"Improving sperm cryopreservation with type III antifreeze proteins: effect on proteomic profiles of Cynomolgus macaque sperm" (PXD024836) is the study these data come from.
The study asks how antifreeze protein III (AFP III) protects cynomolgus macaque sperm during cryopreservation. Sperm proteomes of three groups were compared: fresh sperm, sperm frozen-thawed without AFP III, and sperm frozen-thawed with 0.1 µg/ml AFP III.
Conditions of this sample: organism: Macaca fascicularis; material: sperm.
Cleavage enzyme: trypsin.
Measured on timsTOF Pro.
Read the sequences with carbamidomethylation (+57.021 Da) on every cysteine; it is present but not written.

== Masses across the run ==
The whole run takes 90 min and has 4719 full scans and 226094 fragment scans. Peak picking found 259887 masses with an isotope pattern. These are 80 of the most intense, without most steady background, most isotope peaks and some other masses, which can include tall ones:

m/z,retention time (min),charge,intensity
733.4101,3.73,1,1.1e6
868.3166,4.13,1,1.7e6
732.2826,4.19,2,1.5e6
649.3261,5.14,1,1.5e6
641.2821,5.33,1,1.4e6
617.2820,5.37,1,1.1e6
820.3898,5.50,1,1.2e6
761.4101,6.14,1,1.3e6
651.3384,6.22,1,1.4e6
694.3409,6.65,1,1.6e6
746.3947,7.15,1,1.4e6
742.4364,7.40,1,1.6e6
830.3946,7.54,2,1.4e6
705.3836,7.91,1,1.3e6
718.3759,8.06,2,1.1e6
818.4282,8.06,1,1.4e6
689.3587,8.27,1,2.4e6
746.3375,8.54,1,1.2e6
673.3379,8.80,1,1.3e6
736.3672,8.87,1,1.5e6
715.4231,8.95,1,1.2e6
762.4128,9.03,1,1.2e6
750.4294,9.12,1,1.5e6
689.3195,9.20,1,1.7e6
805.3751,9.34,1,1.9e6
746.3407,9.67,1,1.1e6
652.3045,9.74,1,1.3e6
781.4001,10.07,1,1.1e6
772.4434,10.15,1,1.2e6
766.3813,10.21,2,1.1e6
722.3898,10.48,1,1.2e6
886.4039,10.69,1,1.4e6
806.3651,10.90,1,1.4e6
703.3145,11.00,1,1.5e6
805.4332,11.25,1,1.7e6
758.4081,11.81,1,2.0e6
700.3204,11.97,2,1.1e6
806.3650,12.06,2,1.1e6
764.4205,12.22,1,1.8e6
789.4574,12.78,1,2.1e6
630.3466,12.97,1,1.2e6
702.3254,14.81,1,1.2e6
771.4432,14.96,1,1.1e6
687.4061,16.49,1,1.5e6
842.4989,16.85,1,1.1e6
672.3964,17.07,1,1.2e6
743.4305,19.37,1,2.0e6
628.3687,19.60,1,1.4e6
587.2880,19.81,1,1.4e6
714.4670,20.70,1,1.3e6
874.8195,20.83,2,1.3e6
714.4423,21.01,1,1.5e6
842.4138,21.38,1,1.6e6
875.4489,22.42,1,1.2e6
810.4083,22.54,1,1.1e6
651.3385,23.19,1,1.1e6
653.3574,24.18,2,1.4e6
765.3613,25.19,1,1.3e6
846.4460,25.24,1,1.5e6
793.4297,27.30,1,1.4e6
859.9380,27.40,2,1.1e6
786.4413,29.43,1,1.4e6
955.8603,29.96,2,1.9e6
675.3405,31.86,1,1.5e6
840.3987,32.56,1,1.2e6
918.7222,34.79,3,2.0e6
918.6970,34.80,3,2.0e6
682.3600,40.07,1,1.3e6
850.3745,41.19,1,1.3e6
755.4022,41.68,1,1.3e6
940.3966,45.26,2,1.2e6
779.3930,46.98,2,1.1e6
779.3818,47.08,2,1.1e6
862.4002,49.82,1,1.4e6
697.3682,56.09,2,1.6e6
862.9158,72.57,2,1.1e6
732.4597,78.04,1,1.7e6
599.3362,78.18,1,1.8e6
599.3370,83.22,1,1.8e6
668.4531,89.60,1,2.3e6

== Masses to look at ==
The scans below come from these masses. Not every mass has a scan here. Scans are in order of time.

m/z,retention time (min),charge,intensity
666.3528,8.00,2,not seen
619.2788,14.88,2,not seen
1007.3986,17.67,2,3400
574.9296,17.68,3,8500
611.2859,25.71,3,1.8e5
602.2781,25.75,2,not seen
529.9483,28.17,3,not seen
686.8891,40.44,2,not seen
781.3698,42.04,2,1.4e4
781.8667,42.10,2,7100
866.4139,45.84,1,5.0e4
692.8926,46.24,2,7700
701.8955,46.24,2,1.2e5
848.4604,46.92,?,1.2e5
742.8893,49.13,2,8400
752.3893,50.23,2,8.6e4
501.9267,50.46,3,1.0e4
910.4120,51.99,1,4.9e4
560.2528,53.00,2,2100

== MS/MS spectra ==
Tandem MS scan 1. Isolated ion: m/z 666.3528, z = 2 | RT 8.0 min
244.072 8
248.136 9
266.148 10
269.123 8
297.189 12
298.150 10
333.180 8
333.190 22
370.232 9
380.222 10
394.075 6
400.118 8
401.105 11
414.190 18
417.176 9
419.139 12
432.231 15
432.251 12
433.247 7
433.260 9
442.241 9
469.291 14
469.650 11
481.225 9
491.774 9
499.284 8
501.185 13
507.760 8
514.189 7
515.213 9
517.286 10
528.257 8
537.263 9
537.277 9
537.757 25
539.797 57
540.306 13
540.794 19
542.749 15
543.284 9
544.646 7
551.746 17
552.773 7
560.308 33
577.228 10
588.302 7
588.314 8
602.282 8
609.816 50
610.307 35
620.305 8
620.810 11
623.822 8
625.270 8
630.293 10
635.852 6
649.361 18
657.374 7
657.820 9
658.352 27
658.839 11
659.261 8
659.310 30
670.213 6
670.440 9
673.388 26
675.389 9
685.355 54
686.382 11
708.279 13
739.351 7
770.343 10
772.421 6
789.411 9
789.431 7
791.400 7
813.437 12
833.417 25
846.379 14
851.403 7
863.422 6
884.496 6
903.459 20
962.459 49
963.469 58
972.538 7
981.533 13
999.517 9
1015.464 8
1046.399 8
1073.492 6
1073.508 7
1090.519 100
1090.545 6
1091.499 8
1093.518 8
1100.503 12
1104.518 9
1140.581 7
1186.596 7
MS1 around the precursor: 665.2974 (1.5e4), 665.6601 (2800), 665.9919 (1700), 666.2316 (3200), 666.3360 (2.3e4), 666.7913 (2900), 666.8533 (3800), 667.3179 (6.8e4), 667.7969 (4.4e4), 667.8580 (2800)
Assigned peaks: 1090.519 [y9] | 963.469 [y8 13C] | 609.816 [y10^2] | 962.459 [y8] | 560.308 [y5] | 659.310 [b5] | 673.388 [y6] | 833.417 [y7] | 333.190 [y3] | 432.251 [y4] | 543.284 [y5-NH3] | 999.517 [b8] | 499.284 [b4] | 1073.508 [y9-NH3]
Match: LKQECLQVTGR (prob. 99%)

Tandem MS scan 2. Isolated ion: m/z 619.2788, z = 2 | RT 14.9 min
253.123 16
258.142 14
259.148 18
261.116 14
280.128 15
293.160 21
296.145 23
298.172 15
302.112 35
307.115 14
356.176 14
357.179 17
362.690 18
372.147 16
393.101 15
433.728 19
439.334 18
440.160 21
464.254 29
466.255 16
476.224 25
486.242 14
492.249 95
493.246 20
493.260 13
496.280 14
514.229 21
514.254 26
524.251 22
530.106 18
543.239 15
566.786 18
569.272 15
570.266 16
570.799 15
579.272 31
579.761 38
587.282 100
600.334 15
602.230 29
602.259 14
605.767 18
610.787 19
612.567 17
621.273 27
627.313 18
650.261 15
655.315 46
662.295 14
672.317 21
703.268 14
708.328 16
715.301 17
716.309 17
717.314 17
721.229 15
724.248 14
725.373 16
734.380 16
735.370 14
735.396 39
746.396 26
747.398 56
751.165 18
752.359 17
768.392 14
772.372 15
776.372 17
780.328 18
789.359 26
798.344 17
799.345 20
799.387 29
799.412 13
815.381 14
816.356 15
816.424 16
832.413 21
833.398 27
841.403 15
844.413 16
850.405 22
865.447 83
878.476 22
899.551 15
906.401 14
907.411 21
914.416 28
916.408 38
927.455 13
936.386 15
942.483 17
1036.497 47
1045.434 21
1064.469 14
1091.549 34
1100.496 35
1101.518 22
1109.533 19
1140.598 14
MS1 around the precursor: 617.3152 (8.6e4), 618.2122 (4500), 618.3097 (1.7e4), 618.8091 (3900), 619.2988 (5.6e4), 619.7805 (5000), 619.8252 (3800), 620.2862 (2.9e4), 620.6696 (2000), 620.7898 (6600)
Assigned peaks: 587.282 [prec-CH4SO^2] | 1036.497 [y8-CH4SO] | 735.396 [y6-CH4SO] | 1100.496 [y8] | 799.387 [y6] | 602.230 [b4] | 914.416 [y7] | 296.145 [a2] | 715.301 [b5] | 798.344 [b6-H2O] | 253.123 [y4-H2O^2] | 816.356 [b6]
Match: HWDYLTQM[+15.9949]K (prob. 75%)

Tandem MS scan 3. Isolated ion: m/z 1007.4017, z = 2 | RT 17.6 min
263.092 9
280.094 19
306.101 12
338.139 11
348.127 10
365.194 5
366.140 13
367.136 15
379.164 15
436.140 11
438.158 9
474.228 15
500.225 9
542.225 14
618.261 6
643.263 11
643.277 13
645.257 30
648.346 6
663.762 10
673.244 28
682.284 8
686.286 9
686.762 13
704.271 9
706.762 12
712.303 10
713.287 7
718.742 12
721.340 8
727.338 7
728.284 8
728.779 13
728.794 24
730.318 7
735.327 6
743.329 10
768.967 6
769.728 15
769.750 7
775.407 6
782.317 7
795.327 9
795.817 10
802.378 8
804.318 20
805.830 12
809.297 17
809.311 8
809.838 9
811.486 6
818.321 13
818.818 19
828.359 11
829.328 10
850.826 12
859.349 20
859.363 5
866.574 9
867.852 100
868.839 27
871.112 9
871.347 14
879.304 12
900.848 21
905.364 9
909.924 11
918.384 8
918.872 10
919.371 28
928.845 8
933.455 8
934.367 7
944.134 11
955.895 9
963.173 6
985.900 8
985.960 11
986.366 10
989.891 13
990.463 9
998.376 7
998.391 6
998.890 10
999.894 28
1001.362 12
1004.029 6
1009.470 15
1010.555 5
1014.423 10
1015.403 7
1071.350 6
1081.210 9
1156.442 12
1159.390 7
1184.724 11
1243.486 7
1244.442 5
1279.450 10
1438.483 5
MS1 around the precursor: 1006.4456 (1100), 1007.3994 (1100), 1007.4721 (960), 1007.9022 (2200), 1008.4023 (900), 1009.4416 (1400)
Assigned peaks: 867.852 [b15^2] | 645.257 [a6] | 673.244 [b6] | 859.349 [b15-NH3^2] | 280.094 [y2] | 818.818 [b14^2 13C] | 379.164 [y3] | 871.347 [b8] | 542.225 [y4] | 818.321 [b14^2] | 643.277 [y5] | 728.779 [b13-NH3^2 13C] | 998.890 [prec-NH3^2] | 1014.423 [y8] | 686.286 [b12^2] | 905.364 [y15^2] | 918.384 [b16^2] | 809.311 [b14-H2O^2] | 728.284 [b13-NH3^2] | 1243.486 [b11] | 998.391 [prec-H2O^2]
Match: FGNCGHPTEDQQTYVTC (prob. 99%)

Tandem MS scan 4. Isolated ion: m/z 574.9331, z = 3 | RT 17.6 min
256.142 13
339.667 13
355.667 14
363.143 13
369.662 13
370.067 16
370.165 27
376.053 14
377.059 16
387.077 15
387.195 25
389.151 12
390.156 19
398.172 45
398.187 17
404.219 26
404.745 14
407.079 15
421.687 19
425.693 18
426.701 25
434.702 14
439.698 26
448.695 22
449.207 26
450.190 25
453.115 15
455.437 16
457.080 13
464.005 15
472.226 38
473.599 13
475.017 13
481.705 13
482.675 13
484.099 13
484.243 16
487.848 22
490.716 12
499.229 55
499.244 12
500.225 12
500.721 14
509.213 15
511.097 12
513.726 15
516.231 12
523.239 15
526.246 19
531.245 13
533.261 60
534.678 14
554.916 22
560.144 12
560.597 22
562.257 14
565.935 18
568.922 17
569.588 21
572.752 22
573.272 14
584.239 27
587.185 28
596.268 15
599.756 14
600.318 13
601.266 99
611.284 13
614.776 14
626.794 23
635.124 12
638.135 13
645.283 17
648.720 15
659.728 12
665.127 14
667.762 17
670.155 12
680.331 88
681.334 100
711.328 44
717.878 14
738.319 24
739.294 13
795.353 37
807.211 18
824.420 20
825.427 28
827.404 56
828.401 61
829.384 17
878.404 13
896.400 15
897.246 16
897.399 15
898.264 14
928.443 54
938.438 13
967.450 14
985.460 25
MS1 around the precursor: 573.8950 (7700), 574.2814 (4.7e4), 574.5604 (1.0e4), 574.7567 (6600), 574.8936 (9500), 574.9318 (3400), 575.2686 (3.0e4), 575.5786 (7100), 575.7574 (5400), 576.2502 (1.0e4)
Assigned peaks: 601.266 [b4] | 680.331 [y5] | 533.261 [y4] | 827.404 [y6] | 928.443 [y7] | 472.226 [b3] | 795.353 [b6] | 584.239 [b4-NH3] | 439.698 [b7-H2O^2] | 404.219 [y3] | 985.460 [y8] | 387.195 [y3-NH3] | 738.319 [b5] | 448.695 [b7^2] | 568.922 [prec-H2O^3] | 398.187 [b6^2] | 484.243 [y8-H2O^2] | 897.399 [b7 13C] | 896.400 [b7] | 513.726 [b8-NH3^2] | 967.450 [y8-H2O] | 573.272 [a4] | 878.404 [b7-H2O] | 369.662 [b5^2] | 516.231 [y4-NH3]
Match: RWEEHGTFFETQR (prob. 99%)

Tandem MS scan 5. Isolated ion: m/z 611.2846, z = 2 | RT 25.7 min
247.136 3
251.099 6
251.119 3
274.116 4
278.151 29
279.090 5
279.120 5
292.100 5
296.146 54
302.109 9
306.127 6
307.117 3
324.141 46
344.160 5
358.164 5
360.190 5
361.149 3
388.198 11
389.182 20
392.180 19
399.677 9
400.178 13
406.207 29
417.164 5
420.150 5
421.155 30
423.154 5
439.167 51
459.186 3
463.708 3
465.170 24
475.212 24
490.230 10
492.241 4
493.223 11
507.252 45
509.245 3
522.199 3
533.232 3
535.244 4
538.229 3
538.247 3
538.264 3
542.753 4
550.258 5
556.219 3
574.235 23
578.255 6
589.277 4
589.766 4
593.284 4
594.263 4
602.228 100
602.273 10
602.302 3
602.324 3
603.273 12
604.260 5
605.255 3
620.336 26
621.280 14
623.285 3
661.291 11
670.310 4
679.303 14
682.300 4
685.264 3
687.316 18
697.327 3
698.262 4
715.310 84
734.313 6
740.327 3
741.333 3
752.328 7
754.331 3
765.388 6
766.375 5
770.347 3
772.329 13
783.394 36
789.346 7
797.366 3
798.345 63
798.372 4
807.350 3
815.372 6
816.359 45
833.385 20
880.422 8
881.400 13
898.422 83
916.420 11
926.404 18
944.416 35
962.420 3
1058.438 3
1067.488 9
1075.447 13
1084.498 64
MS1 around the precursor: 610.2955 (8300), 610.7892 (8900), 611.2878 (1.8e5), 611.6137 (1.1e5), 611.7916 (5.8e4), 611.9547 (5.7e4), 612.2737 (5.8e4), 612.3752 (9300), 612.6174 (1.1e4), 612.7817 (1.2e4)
Assigned peaks: 602.228 [b4] | 715.310 [b5] | 898.422 [y7] | 1084.498 [y8] | 798.345 [b6-H2O] | 296.146 [a2] | 439.167 [b3] | 324.141 [b2] | 816.359 [b6] | 507.252 [y4] | 783.394 [y6] | 944.416 [b7] | 421.155 [b3-H2O] | 278.151 [y2] | 406.207 [y3] | 620.336 [y5] | 465.170 [internal WDY] | 574.235 [a4] | 389.182 [y3-NH3] | 687.316 [a5] | 926.404 [b7-H2O] | 881.400 [y7-NH3] | 1075.447 [b8] | 493.223 [internal DYLT] | 388.198 [y3-H2O] | 916.420 [a7] | 490.230 [y4-NH3] | 602.273 [prec-H2O^2] | 399.677 [b6-H2O^2] | 302.109 [internal WD] | 578.255 [internal WDYL] | 765.388 [y6-H2O] | 306.127 [b2-H2O] | 766.375 [y6-NH3] | 542.753 [y8^2] | 274.116 [internal WD-CO] | 463.708 [b7-H2O^2] | 361.149 [internal TQM] | 538.229 [b8^2] | 602.324 [y5-H2O]
Match: HWDYLTQMK (prob. 99%)

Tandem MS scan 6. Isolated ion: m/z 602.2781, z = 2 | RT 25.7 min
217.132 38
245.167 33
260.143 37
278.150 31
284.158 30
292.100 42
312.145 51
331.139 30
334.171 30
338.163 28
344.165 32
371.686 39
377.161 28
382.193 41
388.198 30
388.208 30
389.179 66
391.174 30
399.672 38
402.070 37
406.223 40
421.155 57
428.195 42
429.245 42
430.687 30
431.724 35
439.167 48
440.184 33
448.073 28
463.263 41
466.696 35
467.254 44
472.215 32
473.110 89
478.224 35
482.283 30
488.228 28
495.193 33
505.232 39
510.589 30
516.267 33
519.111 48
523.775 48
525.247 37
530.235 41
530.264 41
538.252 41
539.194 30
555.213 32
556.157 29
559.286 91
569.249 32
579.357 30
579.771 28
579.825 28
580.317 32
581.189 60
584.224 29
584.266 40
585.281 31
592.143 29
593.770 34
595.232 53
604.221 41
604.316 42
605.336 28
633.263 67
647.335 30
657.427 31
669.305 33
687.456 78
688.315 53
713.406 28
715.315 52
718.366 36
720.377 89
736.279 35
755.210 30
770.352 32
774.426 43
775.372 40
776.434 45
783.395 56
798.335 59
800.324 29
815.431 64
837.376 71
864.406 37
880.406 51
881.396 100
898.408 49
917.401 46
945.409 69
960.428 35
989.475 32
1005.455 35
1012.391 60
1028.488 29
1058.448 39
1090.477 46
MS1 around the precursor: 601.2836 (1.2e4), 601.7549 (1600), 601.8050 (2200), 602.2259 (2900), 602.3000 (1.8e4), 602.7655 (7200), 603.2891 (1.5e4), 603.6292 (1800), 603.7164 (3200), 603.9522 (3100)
Assigned peaks: -
Match: none found

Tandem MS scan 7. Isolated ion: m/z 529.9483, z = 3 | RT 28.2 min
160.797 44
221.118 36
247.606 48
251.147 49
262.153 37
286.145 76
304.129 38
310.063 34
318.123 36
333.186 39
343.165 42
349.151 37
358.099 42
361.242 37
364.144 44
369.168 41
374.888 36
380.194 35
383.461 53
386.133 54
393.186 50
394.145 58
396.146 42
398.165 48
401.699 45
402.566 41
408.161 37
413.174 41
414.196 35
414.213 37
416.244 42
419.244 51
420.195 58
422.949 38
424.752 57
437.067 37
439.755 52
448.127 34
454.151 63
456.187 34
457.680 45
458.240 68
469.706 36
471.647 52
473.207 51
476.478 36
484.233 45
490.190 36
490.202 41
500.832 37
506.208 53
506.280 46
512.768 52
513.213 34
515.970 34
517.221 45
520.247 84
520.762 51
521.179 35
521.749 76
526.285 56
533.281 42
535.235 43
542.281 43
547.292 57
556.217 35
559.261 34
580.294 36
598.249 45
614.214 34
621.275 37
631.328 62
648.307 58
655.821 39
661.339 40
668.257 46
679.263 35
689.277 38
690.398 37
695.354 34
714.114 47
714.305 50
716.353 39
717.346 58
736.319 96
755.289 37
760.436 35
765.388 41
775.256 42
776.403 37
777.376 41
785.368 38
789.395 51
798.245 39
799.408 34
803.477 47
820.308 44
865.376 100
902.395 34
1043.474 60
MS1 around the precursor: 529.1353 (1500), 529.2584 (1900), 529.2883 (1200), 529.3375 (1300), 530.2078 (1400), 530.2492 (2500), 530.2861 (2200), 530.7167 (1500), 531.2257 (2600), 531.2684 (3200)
Assigned peaks: 648.307 [b6] | 393.186 [b7^2] | 251.147 [b2] | 803.477 [y7] | 533.281 [b5] | 655.821 [b12-H2O^2] | 785.368 [b7] | 361.242 [y3] | 690.398 [y6]
Match: HLQPGDHLTDITLK (prob. 40%)

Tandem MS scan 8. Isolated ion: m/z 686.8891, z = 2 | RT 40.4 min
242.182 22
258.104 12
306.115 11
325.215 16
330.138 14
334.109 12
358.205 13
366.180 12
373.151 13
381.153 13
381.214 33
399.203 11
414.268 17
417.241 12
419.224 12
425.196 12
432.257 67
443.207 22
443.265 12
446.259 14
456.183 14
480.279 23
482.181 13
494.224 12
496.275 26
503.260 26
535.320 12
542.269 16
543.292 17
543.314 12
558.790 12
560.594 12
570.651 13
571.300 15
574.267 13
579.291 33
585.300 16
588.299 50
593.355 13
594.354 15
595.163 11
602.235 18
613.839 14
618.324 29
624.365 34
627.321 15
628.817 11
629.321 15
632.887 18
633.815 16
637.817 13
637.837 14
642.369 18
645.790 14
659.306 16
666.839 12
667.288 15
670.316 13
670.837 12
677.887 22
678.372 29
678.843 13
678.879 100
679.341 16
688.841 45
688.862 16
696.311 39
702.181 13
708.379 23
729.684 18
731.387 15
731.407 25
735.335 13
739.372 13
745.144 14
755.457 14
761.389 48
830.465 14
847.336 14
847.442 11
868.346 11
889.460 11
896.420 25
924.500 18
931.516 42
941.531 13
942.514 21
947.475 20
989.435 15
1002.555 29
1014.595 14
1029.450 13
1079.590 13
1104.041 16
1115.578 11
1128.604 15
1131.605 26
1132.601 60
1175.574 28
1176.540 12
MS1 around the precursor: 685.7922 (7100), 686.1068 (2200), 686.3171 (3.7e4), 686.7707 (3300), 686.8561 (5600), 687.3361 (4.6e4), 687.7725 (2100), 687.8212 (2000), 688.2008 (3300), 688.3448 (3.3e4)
Assigned peaks: 432.257 [y3] | 931.516 [y8] | 624.365 [b6-H2O] | 618.324 [y5] | 678.372 [prec-NH3^2] | 1002.555 [y9] | 1131.605 [y10] | 731.407 [y6] | 242.182 [b2] | 677.887 [prec-H2O^2] | 924.500 [b9-NH3] | 642.369 [b6] | 543.292 [y4-H2O] | 755.457 [b7] | 613.839 [b11^2] | 830.465 [y7] | 373.151 [internal GEW] | 941.531 [b9] | 543.314 [b5]
Match: KLEATVIGEWVK (prob. 99%)

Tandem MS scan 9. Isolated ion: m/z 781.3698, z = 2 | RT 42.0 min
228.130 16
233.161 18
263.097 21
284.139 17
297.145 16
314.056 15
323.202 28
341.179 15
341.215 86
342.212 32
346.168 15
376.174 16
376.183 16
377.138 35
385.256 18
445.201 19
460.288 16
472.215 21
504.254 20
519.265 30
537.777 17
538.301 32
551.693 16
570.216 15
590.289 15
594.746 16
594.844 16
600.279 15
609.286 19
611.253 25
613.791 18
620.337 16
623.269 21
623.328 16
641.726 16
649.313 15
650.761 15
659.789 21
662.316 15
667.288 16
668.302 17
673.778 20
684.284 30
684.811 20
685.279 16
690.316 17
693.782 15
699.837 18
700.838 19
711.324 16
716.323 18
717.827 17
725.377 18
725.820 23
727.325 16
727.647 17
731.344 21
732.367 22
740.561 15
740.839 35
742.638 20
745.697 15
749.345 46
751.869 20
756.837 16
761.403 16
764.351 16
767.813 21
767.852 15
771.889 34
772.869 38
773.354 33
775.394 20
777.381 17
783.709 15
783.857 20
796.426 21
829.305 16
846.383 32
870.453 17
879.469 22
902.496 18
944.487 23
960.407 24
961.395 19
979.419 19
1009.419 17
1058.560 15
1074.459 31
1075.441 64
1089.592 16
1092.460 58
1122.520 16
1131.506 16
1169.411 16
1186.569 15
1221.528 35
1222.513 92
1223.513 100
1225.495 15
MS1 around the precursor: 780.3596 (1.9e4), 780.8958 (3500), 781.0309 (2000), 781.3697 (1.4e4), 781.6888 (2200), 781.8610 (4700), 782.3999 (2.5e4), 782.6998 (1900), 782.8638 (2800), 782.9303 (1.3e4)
Assigned peaks: 341.215 [b3] | 772.869 [prec-NH3^2] | 1221.528 [y10] | 342.212 [y3-NH3] | 1074.459 [y9] | 519.265 [y4] | 323.202 [b3-H2O] | 611.253 [y10^2] | 960.407 [y8] | 731.344 [y6] | 228.130 [b2]
Match: NLLFNDNT[-18.0106]ECLAR (prob. 15%); NLLFND[-18.0106]NTECLAR (prob. 10%); NLLFNDNTE[-18.0106]CLAR (prob. 10%)
Localization is not certain.

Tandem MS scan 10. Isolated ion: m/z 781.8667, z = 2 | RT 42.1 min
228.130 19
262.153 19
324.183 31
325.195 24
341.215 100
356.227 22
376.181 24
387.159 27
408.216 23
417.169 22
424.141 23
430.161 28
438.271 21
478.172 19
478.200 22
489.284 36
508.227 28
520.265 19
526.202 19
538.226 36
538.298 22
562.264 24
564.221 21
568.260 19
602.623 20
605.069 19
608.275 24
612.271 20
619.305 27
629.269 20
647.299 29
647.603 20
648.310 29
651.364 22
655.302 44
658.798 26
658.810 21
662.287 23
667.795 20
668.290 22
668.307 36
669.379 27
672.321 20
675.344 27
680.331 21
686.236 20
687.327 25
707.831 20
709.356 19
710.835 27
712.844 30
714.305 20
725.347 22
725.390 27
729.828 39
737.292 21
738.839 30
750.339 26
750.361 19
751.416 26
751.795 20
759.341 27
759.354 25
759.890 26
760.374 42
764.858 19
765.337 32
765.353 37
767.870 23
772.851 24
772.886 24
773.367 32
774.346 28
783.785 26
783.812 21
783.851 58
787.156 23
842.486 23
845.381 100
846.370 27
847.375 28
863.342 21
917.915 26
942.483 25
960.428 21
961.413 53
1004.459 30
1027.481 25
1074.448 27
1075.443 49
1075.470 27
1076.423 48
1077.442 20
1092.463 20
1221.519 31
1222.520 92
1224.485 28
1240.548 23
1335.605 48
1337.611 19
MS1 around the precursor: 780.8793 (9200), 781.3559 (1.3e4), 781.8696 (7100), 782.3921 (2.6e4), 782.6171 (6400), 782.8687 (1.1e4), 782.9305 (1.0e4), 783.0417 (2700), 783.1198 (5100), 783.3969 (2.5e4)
Assigned peaks: 341.215 [b3] | 1222.520 [y10] | 961.413 [y8] | 1075.443 [y9] | 1335.605 [y11] | 538.226 [y9^2] | 668.307 [y11^2] | 773.367 [prec-NH3^2] | 648.310 [y5] | 847.375 [y7 13C] | 846.370 [y7] | 772.851 [prec-H2O^2] | 228.130 [b2]
Match: NLLFNDN[-17.0265]TECLAR (prob. 40%)

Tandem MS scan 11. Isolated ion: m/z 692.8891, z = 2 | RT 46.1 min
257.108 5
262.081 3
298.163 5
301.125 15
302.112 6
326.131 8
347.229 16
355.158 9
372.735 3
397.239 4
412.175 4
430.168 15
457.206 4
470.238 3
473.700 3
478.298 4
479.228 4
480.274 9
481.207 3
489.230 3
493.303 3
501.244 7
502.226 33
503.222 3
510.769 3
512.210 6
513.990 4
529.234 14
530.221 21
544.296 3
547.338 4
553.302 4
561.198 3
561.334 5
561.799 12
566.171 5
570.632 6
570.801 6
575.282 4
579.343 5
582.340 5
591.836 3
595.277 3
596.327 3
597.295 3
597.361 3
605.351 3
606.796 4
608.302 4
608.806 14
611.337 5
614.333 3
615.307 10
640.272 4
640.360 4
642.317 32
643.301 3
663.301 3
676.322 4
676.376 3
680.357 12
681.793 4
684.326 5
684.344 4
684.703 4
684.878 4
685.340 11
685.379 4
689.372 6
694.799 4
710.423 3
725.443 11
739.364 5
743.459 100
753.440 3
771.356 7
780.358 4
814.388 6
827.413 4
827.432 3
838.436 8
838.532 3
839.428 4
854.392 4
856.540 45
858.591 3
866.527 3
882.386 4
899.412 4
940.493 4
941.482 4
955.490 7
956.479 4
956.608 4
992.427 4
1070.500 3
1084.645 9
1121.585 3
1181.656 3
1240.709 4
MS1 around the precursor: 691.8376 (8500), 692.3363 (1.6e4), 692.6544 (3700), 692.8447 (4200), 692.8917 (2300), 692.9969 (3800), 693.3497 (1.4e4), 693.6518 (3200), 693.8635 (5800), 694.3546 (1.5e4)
Assigned peaks: -
Match: unassigned

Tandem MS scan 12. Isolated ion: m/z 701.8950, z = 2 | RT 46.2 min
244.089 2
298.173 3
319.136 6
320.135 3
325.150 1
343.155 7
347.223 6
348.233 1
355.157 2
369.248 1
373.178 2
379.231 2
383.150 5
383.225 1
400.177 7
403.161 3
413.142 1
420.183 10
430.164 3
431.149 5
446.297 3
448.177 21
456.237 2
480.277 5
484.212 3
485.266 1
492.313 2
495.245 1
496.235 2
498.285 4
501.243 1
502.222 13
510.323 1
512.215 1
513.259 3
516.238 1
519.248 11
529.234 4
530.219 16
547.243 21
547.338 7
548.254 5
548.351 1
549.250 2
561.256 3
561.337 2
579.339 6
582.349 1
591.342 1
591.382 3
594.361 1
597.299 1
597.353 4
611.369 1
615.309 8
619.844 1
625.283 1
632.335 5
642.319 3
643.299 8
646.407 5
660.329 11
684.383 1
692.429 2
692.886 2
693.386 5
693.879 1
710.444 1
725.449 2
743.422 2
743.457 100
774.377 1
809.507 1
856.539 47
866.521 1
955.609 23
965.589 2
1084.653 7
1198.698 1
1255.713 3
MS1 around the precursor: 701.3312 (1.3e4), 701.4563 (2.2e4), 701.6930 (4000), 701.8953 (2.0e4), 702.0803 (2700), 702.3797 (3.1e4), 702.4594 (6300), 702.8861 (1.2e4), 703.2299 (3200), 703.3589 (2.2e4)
Assigned peaks: 743.457 [y7] | 856.539 [y8] | 955.609 [y9] | 547.243 [b5] | 448.177 [b4] | 530.219 [b5-NH3] | 660.329 [b6] | 519.248 [a5] | 420.183 [a4] | 643.299 [b6-NH3] | 400.177 [internal GNEV] | 547.338 [y5] | 343.155 [internal NEV] | 1084.653 [y10] | 347.223 [y3] | 319.136 [b3] | 646.407 [y6] | 632.335 [a6] | 693.386 [prec-NH3^2] | 431.149 [b4-NH3] | 529.234 [b5-H2O] | 498.285 [internal PVTVT] | 597.353 [internal PVTVTV] | 1255.713 [y12] | 430.164 [b4-H2O] | 298.173 [internal PVT] | 642.319 [b6-H2O] | 446.297 [y4] | 692.886 [prec-H2O^2] | 725.449 [y7-H2O] | 456.237 [internal NEVI] | 244.089 [internal NE] | 325.150 [internal NEV-H2O] | 591.342 [y11-NH3^2] | 1198.698 [y11] | 619.844 [y12-NH3^2]
Match: FGNEVIPVTVTVK (prob. 99%)

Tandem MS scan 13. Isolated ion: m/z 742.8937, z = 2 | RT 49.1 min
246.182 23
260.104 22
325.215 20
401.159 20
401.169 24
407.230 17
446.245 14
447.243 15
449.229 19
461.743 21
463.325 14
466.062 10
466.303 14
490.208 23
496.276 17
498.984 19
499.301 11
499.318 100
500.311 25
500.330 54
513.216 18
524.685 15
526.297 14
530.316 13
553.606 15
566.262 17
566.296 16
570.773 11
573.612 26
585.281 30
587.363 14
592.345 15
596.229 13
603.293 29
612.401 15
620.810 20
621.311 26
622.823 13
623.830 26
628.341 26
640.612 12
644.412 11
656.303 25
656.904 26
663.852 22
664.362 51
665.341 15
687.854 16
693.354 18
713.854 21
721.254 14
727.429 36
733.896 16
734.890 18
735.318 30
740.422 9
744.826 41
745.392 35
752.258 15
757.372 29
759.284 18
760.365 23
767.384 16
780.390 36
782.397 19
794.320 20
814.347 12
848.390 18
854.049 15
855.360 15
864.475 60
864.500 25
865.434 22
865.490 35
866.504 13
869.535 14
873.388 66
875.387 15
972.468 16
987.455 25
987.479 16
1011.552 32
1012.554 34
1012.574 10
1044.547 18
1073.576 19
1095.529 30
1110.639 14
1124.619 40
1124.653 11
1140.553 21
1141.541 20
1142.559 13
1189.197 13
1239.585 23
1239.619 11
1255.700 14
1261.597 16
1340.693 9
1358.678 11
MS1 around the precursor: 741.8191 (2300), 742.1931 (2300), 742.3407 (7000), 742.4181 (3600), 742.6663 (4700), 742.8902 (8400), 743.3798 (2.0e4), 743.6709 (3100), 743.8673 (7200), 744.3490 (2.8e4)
Assigned peaks: 499.318 [y5] | 873.388 [b8] | 727.429 [y7] | 1012.554 [y9 13C] | 1011.552 [y9] | 603.293 [b6-H2O] | 628.341 [y11^2] | 621.311 [b6] | 864.500 [y8] | 246.182 [y2] | 1140.553 [b11] | 733.896 [prec-H2O^2] | 612.401 [y6] | 1255.700 [y11] | 570.773 [b11^2] | 1239.619 [b12] | 1124.653 [y10]
Match: GTAMIFHDIPGVVK (prob. 99%)

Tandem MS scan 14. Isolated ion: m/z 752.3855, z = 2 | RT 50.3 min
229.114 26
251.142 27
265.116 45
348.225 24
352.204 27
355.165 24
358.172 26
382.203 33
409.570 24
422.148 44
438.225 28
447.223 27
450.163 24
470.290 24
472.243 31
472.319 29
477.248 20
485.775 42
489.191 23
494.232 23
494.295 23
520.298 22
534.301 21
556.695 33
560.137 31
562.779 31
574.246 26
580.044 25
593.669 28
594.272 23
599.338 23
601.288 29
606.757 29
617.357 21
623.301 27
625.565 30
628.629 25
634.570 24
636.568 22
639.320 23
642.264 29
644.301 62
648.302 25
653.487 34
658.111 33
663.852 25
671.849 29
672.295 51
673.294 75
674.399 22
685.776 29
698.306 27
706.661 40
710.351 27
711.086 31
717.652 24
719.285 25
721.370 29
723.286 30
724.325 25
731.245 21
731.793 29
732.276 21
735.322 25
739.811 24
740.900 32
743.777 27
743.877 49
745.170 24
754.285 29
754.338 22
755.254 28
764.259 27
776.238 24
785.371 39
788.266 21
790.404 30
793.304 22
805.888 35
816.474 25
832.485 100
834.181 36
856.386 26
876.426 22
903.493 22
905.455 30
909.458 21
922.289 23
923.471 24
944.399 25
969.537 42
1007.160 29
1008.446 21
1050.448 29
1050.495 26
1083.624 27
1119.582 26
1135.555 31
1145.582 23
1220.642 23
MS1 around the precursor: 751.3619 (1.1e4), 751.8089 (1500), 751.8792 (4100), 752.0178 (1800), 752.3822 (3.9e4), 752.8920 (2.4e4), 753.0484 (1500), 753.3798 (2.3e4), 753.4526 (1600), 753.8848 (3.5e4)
Assigned peaks: 832.485 [y7] | 672.295 [b5] | 743.877 [prec-NH3^2] | 265.116 [a2] | 422.148 [b3] | 969.537 [y8] | 785.371 [b6] | 494.295 [y4]
Match: YEEIHLPQFSLK (prob. 90%)

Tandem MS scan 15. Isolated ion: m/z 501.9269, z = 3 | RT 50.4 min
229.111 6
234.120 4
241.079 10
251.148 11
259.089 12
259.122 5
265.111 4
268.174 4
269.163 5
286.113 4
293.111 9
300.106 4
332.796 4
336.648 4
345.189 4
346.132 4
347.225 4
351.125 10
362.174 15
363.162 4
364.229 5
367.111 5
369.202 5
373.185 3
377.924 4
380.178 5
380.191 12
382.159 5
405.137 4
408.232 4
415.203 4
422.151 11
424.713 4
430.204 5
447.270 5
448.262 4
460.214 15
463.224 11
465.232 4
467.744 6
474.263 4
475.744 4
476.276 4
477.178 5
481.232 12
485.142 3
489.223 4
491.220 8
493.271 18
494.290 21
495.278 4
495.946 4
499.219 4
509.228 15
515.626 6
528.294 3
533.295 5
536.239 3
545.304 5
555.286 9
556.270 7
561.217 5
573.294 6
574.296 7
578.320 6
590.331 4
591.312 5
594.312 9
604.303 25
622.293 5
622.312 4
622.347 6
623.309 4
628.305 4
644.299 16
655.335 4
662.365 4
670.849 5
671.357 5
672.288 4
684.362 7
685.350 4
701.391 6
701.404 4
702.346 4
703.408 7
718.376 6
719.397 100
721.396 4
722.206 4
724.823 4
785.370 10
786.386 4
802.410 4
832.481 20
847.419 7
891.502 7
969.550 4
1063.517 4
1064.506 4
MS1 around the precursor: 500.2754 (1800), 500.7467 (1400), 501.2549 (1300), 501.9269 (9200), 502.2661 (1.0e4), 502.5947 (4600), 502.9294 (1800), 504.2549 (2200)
The same neutral mass as scan 14, at another charge and at about the same time. The peaks in common include that scan's b3, b5, b6, y4 and y7.
Assigned peaks: 719.397 [y6] | 494.290 [y4] | 832.481 [y7] | 493.271 [internal EIHL] | 644.299 [a5] | 509.228 [internal EEIH] | 460.214 [internal PQFS] | 422.151 [b3] | 785.370 [b6] | 293.111 [b2] | 573.294 [internal PQFSL] | 701.391 [y6-H2O] | 622.347 [y5] | 364.229 [internal IHL] | 670.849 [y11^2] | 533.295 [y9-NH3^2] | 408.232 [y7-NH3^2] | 363.162 [internal QFS] | 336.648 [b5^2] | 265.111 [a2] | 476.276 [y4-H2O] | 672.288 [b5] | 347.225 [y3] | 373.185 [internal PQF]
Match: YEEIHLPQFSLK (prob. 99%)

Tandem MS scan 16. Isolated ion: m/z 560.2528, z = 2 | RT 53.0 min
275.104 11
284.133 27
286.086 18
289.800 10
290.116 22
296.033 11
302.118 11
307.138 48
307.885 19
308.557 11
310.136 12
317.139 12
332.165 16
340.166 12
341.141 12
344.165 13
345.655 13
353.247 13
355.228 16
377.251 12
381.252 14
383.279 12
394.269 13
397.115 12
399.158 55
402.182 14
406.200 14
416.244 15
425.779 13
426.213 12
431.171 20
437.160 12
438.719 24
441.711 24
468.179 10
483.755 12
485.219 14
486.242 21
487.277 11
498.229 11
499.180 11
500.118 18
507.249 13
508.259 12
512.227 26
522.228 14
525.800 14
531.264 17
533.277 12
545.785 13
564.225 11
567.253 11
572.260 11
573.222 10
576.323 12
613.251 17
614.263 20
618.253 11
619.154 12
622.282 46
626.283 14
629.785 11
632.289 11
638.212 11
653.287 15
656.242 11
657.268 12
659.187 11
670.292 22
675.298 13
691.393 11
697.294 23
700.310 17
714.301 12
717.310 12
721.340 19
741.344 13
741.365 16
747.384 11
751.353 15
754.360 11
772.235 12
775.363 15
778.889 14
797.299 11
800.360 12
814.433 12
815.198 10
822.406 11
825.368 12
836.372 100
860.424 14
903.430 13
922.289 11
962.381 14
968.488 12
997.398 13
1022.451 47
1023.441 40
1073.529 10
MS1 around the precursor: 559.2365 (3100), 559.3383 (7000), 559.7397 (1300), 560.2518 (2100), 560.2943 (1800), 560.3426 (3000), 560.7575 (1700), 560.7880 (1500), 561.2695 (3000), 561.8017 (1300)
Assigned peaks: 836.372 [y7] | 399.158 [b3] | 307.138 [y2] | 1022.451 [y8] | 622.282 [y5] | 284.133 [b2] | 290.116 [y2-NH3] | 721.340 [y6] | 613.251 [b5] | 507.249 [y4] | 714.301 [b6] | 498.229 [b4]
Match: PWDVDTVCK (prob. 99%)

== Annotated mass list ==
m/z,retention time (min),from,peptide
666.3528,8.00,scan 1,LKQECLQVTGR
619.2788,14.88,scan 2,HWDYLTQM[+15.9949]K (uncertain)
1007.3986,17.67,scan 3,FGNCGHPTEDQQTYVTC
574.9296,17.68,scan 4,RWEEHGTFFETQR
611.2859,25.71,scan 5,HWDYLTQMK
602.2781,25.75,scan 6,unknown
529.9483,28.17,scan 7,HLQPGDHLTDITLK (only a guess)
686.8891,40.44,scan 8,KLEATVIGEWVK
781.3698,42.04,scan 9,NLLFNDNT[-18.0106]ECLAR (only a guess)
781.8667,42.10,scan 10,NLLFNDN[-17.0265]TECLAR (only a guess)
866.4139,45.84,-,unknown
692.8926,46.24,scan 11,unknown
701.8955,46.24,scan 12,FGNEVIPVTVTVK
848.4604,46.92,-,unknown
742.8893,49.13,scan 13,GTAMIFHDIPGVVK
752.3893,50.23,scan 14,YEEIHLPQFSLK
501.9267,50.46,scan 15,YEEIHLPQFSLK
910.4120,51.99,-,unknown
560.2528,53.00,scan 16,PWDVDTVCK